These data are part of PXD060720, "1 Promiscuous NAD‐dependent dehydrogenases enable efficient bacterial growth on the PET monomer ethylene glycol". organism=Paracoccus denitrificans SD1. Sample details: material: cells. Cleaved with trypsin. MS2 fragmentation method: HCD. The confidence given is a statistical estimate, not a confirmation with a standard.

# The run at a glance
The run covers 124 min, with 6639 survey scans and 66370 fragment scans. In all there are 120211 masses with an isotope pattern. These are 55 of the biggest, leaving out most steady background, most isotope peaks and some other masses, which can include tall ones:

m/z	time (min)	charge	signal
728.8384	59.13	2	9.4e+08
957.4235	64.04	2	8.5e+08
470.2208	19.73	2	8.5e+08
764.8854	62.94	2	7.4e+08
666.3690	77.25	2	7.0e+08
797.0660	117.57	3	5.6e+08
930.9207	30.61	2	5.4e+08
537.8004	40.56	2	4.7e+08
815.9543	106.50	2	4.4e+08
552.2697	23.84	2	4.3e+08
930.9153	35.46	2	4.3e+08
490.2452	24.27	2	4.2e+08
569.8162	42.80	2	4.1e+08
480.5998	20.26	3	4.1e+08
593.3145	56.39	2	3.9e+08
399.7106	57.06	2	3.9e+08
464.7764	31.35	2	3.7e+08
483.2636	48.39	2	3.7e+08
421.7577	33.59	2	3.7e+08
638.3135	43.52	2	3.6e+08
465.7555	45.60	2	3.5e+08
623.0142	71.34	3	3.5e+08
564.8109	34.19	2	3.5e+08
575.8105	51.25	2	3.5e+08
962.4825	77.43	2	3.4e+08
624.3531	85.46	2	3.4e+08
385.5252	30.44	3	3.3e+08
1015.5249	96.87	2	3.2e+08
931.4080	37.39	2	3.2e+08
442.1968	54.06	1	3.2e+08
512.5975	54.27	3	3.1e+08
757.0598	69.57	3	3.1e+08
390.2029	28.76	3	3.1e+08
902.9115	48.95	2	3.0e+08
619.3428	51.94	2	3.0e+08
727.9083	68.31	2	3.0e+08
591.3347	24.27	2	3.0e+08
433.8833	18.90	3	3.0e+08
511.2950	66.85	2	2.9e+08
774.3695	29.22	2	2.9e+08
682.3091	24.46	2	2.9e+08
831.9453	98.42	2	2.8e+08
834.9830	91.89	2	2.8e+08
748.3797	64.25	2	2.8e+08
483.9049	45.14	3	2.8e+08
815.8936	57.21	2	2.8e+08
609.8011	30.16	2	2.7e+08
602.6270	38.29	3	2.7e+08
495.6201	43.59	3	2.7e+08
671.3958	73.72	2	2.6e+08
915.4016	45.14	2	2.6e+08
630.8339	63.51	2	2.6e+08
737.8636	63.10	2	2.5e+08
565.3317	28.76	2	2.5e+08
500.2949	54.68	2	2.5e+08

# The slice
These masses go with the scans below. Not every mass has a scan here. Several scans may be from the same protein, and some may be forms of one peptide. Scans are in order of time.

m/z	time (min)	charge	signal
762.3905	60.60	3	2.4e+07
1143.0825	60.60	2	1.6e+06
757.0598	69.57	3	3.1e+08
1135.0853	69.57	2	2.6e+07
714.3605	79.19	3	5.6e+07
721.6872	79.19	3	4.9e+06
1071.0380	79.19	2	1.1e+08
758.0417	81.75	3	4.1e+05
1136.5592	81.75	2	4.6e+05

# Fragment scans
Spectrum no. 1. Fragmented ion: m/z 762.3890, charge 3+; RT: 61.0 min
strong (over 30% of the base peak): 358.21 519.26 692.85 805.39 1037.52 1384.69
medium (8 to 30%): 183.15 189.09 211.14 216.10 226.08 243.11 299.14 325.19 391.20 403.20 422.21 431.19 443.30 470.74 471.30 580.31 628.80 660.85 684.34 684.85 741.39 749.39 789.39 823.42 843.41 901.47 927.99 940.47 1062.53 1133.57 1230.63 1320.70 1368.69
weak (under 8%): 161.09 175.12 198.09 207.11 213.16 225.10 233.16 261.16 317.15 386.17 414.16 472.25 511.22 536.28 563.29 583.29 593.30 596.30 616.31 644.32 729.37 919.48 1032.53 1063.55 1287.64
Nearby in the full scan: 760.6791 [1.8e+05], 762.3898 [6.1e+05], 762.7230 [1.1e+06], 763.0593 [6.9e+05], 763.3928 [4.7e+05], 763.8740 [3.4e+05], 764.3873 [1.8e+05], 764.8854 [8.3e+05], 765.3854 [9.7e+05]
Matched peaks:
a2 161.09
int PI-CO 183.15
b2 189.09
int SQ-H2O 198.09
int PI 211.14
int SQ 216.10
int IF-CO 233.16
int QN 243.11
int IF 261.16
b3-H2O 299.14
b3 317.15
int NPI 325.19
int PIF 358.21
y6²⁺ 403.20
b4-NH3 414.16
b4 431.19
int PIFI 471.30
b5-NH3 511.22
int PGPTNI 580.31
y11²⁺ 644.32
y12-CH4SO²⁺ 660.85
y12-NH3²⁺ 684.34
y12²⁺ 692.85
y13²⁺ 749.39
y6 805.39
b8 901.47
y16-NH3²⁺ 919.48
y16²⁺ 927.99
y11 1287.64
y12-CH4SO 1320.70
y12 1384.69
Best candidate: TSQNPIFIPGPTNIPEEM[Oxidation]RK
Confidence in the match: very strong

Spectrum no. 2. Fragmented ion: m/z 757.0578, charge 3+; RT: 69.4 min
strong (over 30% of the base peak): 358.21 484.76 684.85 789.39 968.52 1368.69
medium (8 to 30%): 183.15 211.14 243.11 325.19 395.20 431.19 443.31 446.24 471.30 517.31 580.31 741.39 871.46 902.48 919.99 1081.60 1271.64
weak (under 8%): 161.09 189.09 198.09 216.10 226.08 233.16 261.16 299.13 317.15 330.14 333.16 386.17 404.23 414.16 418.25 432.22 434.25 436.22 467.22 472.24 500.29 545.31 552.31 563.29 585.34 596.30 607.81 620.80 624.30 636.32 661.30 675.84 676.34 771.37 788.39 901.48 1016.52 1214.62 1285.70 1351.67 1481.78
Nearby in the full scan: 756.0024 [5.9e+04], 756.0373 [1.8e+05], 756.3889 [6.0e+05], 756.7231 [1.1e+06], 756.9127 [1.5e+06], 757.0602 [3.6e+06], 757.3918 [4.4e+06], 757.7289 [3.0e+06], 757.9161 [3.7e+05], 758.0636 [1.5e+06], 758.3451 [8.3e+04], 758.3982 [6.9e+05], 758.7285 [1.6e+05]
Relative to scan 1, this peptide measures about 15.99 Da lighter. Recurring here: scan 1's b2, b3, b4 and b8. Moved by the same mass, divided by the ion's charge: scan 1's y6 to 789.39, y6²⁺ to 395.20, y11 to 1271.64, y11²⁺ to 636.32, y12 to 1368.69.
Matched peaks:
a2 161.09
int PI-CO 183.15
b2 189.09
int SQ-H2O 198.09
int PI 211.14
int SQ 216.10
int IF-CO 233.16
int QN 243.11
int IF 261.16
b3-H2O 299.13
b3 317.15
int NPI 325.19
int SQN 330.14
int PIF 358.21
y6²⁺ 395.20
b4-NH3 414.16
b4 431.19
y3 434.25
int PGPTN 467.22
int PIFI 471.30
int PGPTNI 580.31
y10²⁺ 607.81
b6-NH3 624.30
y11²⁺ 636.32
y12-H2O²⁺ 675.84
y12-NH3²⁺ 676.34
y12²⁺ 684.85
y13²⁺ 741.39
b7-NH3 771.37
b7 788.39
y6 789.39
y15²⁺ 871.46
b8 901.48
y7 902.48
y16²⁺ 919.99
y8 1016.52
y10 1214.62
y11 1271.64
y12-NH3 1351.67
y12 1368.69
y13 1481.78
Best candidate: TSQNPIFIPGPTNIPEEMRK
Confidence in the match: very strong

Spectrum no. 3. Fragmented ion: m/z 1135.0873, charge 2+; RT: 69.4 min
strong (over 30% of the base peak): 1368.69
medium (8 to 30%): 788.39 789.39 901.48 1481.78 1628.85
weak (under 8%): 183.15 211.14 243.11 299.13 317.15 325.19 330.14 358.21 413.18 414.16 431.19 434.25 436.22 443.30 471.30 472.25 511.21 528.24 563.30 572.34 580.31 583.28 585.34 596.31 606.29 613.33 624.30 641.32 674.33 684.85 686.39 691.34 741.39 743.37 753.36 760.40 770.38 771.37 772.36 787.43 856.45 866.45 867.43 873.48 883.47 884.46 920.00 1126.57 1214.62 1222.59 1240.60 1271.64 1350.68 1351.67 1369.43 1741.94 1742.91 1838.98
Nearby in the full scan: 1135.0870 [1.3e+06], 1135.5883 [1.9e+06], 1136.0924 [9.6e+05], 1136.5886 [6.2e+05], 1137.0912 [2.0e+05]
Same neutral mass as scan 2, in a different charge state and at about the same time. The peaks in common include that scan's y6, y10, y11, y12, y12²⁺, y13, y13²⁺ and y16²⁺.
Matched peaks:
int PI-CO 183.15
int PI 211.14
int QN 243.11
b3-H2O 299.13
b3 317.15
int NPI 325.19
int SQN 330.14
int PIF 358.21
b4-H2O 413.18
b4 431.19
y3 434.25
int PIFI 471.30
b5-NH3 511.21
b5 528.24
y4 563.30
int PGPTNI 580.31
a6 613.33
b6-NH3 624.30
b6 641.32
y5-H2O 674.33
y12²⁺ 684.85
y13²⁺ 741.39
a7 760.40
b7-H2O 770.38
b7-NH3 771.37
b7 788.39
y6 789.39
a8 873.48
b8-H2O 883.47
b8-NH3 884.46
b8 901.48
y16²⁺ 920.00
p-NH3²⁺ 1126.57
y10 1214.62
y11 1271.64
b13-NH3 1350.68
y12-NH3 1351.67
y12 1368.69
y13 1481.78
y14 1628.85
y15 1741.94
y16 1838.98
Best candidate: TSQNPIFIPGPTNIPEEMRK
Confidence in the match: very strong

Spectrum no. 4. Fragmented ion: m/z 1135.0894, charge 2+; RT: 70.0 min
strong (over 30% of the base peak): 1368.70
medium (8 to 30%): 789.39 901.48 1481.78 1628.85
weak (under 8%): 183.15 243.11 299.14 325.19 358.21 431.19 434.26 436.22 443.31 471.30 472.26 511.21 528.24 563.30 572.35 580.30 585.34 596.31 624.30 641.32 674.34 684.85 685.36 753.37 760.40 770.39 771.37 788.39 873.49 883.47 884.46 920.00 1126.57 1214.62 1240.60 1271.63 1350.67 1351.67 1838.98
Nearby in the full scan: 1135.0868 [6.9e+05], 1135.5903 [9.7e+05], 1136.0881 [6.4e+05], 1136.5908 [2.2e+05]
Same precursor as scan 3. Shared peaks include that scan's y10, y11, y12, y12²⁺, y13, y14, y16 and y16²⁺.
Matched peaks:
int PIF 358.21
b4 431.19
int PIFI 471.30
b5-NH3 511.21
b5 528.24
y4 563.30
b6-NH3 624.30
b6 641.32
y12²⁺ 684.85
a7 760.40
b7-H2O 770.39
b7-NH3 771.37
b7 788.39
y6 789.39
b8-H2O 883.47
b8-NH3 884.46
b8 901.48
y16²⁺ 920.00
p-NH3²⁺ 1126.57
y10 1214.62
y11 1271.63
b13-NH3 1350.67
y12-NH3 1351.67
y12 1368.70
y13 1481.78
y14 1628.85
y16 1838.98
Best candidate: TSQNPIFIPGPTNIPEEMRK
Confidence in the match: very strong

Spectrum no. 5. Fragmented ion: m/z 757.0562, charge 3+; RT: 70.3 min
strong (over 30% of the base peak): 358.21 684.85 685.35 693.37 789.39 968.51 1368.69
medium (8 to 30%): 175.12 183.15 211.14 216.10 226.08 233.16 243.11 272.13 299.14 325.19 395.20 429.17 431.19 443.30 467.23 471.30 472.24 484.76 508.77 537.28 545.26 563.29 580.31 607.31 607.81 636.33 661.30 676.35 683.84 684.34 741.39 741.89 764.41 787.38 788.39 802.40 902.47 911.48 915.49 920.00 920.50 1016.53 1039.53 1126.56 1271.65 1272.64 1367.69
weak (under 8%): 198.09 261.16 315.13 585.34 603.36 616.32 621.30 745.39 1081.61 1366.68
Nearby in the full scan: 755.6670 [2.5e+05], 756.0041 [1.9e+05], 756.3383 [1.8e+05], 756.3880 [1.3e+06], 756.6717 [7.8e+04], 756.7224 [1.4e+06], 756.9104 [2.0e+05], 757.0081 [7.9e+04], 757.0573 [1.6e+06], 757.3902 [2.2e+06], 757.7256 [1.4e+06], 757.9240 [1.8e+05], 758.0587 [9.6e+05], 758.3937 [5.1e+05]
Same precursor as scan 2. Recurring here: that scan's y8, y10²⁺, y11, y11²⁺, y12, y12²⁺, y13²⁺ and y16²⁺.
Matched peaks:
int PI-CO 183.15
int SQ-H2O 198.09
int PI 211.14
int SQ 216.10
int IF-CO 233.16
int QN 243.11
int IF 261.16
b3-H2O 299.14
int NPI 325.19
int PIF 358.21
y6²⁺ 395.20
b4 431.19
int PGPTN 467.23
int PIFI 471.30
y8²⁺ 508.77
y4 563.29
int PGPTNI 580.31
y10²⁺ 607.81
y11²⁺ 636.33
y12-NH3²⁺ 676.35
y12²⁺ 684.85
y12²⁺ 13C 685.35
y13²⁺ 741.39
y13²⁺ 13C 741.89
b7 788.39
y6 789.39
y7 902.47
y16-NH3²⁺ 911.48
y16²⁺ 920.00
y16²⁺ 13C 920.50
y17-NH3²⁺ 968.51
y8 1016.53
y11 1271.65
b13 1367.69
y12 1368.69
Best candidate: TSQNPIFIPGPTNIPEEMRK
Confidence in the match: strong

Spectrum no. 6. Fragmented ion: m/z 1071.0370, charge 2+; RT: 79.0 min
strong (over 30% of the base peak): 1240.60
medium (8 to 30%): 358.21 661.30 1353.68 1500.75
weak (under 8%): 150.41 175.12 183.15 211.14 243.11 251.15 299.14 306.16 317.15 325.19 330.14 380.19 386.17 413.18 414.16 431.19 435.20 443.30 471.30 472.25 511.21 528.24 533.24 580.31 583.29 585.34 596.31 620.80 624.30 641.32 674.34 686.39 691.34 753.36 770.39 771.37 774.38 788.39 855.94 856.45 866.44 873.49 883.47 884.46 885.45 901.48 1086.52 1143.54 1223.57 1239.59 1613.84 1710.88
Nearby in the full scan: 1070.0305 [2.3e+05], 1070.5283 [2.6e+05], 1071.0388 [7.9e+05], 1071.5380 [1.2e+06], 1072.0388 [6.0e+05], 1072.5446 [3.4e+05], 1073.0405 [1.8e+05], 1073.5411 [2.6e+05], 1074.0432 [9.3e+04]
Against scan 5, this peptide measures about 128.09 Da lighter. Shared peaks include scan 5's b4 and b7. Moved by the same mass: that scan's y4 to 435.20 (y3 here), y6 to 661.30 (y5 here), y7 to 774.38 (y6 here), y11 to 1143.54 (y10 here), y12 to 1240.60 (y11 here).
Matched peaks:
y1 175.12
int PI-CO 183.15
int PI 211.14
int QN 243.11
b3-H2O 299.14
y2 306.16
b3 317.15
int NPI 325.19
int SQN 330.14
int PIF 358.21
b4-H2O 413.18
b4-NH3 414.16
b4 431.19
y3 435.20
int PIFI 471.30
b5-NH3 511.21
b5 528.24
y11²⁺ 620.80
b6-NH3 624.30
b6 641.32
y5 661.30
b7-H2O 770.39
b7-NH3 771.37
y6 774.38
b7 788.39
y15²⁺ 855.94
y15²⁺ 13C 856.45
a8 873.49
b8-H2O 883.47
b8-NH3 884.46
b8 901.48
y9 1086.52
y10 1143.54
y11-NH3 1223.57
y11 1240.60
y12 1353.68
y13 1500.75
y14 1613.84
y15 1710.88
Best candidate: TSQNPIFIPGPTNIPEEMR
Confidence in the match: very strong

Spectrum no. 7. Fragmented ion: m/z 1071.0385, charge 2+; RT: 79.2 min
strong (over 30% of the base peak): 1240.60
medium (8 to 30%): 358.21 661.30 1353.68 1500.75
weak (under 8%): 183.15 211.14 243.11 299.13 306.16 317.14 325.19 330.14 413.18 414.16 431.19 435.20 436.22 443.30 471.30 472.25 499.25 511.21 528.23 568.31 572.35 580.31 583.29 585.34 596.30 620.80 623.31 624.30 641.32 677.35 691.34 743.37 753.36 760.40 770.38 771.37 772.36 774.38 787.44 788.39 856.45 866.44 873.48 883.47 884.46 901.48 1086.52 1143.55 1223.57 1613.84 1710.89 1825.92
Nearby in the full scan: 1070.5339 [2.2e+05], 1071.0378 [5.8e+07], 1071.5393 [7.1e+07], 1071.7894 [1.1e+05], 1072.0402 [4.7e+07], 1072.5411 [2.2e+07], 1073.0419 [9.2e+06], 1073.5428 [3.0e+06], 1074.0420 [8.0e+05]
Same precursor as scan 6 and at about the same time. Recurring here: that scan's y9, y10, y11, y11²⁺, y12, y13, y14 and y15.
Matched peaks:
int PI-CO 183.15
int PI 211.14
int QN 243.11
b3-H2O 299.13
y2 306.16
b3 317.14
int NPI 325.19
int SQN 330.14
int PIF 358.21
b4-H2O 413.18
b4-NH3 414.16
b4 431.19
y3 435.20
int PIFI 471.30
b5-NH3 511.21
int PGPTNI 580.31
y11²⁺ 620.80
b6-H2O 623.31
b6-NH3 624.30
b6 641.32
y5 661.30
y12²⁺ 677.35
a7 760.40
b7-H2O 770.38
b7-NH3 771.37
y6 774.38
b7 788.39
a8 873.48
b8-H2O 883.47
b8-NH3 884.46
b8 901.48
y9 1086.52
y10 1143.55
y11-NH3 1223.57
y11 1240.60
y12 1353.68
y13 1500.75
y14 1613.84
y15 1710.89
Best candidate: TSQNPIFIPGPTNIPEEMR
Confidence in the match: very strong

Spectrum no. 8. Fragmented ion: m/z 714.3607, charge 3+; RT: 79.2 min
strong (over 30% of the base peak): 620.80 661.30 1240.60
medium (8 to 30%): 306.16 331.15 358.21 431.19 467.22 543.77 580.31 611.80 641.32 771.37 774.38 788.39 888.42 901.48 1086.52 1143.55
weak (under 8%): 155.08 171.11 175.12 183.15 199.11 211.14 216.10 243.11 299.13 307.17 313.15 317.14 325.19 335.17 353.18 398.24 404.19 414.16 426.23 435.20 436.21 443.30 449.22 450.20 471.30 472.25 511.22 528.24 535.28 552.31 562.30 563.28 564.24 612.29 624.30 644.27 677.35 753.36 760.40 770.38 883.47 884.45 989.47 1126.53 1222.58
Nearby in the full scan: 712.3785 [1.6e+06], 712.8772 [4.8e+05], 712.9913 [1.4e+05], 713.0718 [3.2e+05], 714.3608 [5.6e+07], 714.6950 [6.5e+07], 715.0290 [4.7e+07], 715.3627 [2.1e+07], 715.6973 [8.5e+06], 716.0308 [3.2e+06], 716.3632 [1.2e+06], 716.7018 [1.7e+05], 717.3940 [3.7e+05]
Same neutral mass as scan 6, at another charge and at about the same time. The peaks in common include scan 6's y2, y3, y5, y6, y9, y10, y11 and y11²⁺.
Matched peaks:
int PG 155.08
int PT-CO 171.11
y1 175.12
int PI-CO 183.15
int PT 199.11
int PI 211.14
int SQ 216.10
int QN 243.11
b3-H2O 299.13
y2 306.16
int PTN 313.15
b3 317.14
int NPI 325.19
y5²⁺ 331.15
int PGPT 353.18
int PIF 358.21
b4-NH3 414.16
int PTNI 426.23
b4 431.19
y3 435.20
int PGPTN 467.22
int PIFI 471.30
b5-NH3 511.22
b5 528.24
y9²⁺ 543.77
y4 564.24
int PGPTNI 580.31
y11-H2O²⁺ 611.80
y11-NH3²⁺ 612.29
y11²⁺ 620.80
b6-NH3 624.30
b6 641.32
y5-NH3 644.27
y5 661.30
y12²⁺ 677.35
a7 760.40
b7-H2O 770.38
b7-NH3 771.37
y6 774.38
b7 788.39
b8-H2O 883.47
b8-NH3 884.45
y7 888.42
b8 901.48
y8 989.47
y9 1086.52
y10-NH3 1126.53
y10 1143.55
y11-H2O 1222.58
y11 1240.60
Best candidate: TSQNPIFIPGPTNIPEEMR
Confidence in the match: very strong

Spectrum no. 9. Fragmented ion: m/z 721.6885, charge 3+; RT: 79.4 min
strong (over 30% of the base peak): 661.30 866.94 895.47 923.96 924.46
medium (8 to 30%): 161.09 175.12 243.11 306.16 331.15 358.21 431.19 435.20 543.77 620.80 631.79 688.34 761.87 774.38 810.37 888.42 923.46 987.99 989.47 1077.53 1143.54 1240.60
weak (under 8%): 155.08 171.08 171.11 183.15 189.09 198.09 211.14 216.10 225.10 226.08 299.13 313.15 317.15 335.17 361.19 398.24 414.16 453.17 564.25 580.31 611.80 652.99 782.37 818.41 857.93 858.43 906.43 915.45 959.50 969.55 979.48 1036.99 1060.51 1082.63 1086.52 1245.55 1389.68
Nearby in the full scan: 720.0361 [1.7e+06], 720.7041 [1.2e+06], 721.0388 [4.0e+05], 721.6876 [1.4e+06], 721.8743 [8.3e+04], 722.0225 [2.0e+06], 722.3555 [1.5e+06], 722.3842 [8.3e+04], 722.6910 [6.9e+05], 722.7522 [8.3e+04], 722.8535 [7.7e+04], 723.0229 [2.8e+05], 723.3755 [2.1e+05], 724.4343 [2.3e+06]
Matched peaks: nothing assigned
Best candidate: unassigned

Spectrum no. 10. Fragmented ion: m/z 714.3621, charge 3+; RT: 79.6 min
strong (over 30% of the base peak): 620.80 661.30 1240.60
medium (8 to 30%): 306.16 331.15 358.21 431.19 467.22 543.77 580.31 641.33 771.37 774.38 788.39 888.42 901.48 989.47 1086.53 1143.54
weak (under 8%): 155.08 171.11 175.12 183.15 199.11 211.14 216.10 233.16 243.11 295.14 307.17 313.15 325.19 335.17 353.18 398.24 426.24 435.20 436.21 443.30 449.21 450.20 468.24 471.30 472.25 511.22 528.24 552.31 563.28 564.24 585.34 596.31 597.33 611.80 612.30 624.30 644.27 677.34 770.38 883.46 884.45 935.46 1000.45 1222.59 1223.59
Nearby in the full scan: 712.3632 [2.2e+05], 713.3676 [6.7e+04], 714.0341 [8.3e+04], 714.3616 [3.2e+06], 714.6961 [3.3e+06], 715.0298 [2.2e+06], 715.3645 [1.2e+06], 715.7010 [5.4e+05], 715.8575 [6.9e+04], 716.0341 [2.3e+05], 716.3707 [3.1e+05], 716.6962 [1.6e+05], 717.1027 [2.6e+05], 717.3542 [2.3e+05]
The same neutral mass as scan 7, in a different charge state and at about the same time. Recurring here: that scan's y3, y5, y6, y9, y10, y11, y11²⁺ and y12²⁺.
Matched peaks:
int PG 155.08
int PT-CO 171.11
y1 175.12
int PI-CO 183.15
int PT 199.11
int PI 211.14
int SQ 216.10
int QN 243.11
int PTN-H2O 295.14
y2 306.16
int PTN 313.15
int NPI 325.19
y5²⁺ 331.15
int PGPT 353.18
int PIF 358.21
int PTNI 426.24
b4 431.19
y3 435.20
int PGPTN 467.22
int PIFI 471.30
int NPIF 472.25
b5-NH3 511.22
b5 528.24
y9²⁺ 543.77
int PGPTNI 580.31
y11-H2O²⁺ 611.80
y11-H2O²⁺ 13C 612.30
y11²⁺ 620.80
b6-NH3 624.30
b6 641.33
y5-NH3 644.27
y5 661.30
y12²⁺ 677.34
b7-H2O 770.38
b7-NH3 771.37
y6 774.38
b7 788.39
b8-H2O 883.46
b8-NH3 884.45
y7 888.42
b8 901.48
y8 989.47
y9 1086.53
y10 1143.54
y11-H2O 1222.59
y11-H2O 13C 1223.59
y11 1240.60
Best candidate: TSQNPIFIPGPTNIPEEMR
Confidence in the match: very strong

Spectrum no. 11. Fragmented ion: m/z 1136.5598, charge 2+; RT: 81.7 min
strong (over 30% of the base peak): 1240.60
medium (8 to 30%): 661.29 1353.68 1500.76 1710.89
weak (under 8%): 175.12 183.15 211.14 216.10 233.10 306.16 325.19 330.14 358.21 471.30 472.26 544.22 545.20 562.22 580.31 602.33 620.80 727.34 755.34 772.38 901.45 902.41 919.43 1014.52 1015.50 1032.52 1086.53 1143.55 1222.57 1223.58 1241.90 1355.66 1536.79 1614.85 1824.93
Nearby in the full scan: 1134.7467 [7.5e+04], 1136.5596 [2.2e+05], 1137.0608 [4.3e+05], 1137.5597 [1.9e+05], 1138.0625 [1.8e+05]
Compared with scan 10, this peptide measures about 131.04 Da heavier. Shared peaks include that scan's y1, y2, y5, y9, y10, y11 and y11²⁺. Shifted by that mass: that scan's b4 to 562.22 (b5 here), b7 to 919.43 (b8 here), b8 to 1032.52 (b9 here).
Matched peaks:
y1 175.12
int PI-CO 183.15
int PI 211.14
int SQ 216.10
b2 233.10
y2 306.16
int NPI 325.19
int SQN 330.14
int PIF 358.21
int PIFI 471.30
int NPIF 472.26
b5-H2O 544.22
b5-NH3 545.20
b5 562.22
int PGPTNI 580.31
y11²⁺ 620.80
y5 661.29
b7-NH3 755.34
b8-NH3 902.41
b8 919.43
b9-H2O 1014.52
b9 1032.52
y9 1086.53
y10 1143.55
y11-NH3 1223.58
y11 1240.60
y12 1353.68
y13 1500.76
y15 1710.89
y16 1824.93
Best candidate: MTSQNPIFIPGPTNIPEEMR
Confidence in the match: very strong

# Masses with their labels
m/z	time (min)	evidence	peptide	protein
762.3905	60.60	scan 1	TSQNPIFIPGPTNIPEEM[Oxidation]RK	bhcA
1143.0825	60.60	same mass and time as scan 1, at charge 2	TSQNPIFIPGPTNIPEEM[Oxidation]RK	bhcA
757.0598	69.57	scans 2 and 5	TSQNPIFIPGPTNIPEEMRK	bhcA
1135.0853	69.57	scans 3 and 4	TSQNPIFIPGPTNIPEEMRK	bhcA
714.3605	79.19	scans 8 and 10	TSQNPIFIPGPTNIPEEMR	bhcA
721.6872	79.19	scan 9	unknown	-
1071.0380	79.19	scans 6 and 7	TSQNPIFIPGPTNIPEEMR	bhcA
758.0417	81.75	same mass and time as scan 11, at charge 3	MTSQNPIFIPGPTNIPEEMR	bhcA
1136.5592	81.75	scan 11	MTSQNPIFIPGPTNIPEEMR	bhcA

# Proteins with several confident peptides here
- Scans 1, 2, 3, 4, 5, 6, 7, 8, 10 and 11: 3 peptides of L-aspartate--glyoxylate aminotransferase (bhcA, A1B8Z3). These scans cover residues 1-21 of its 396 residues.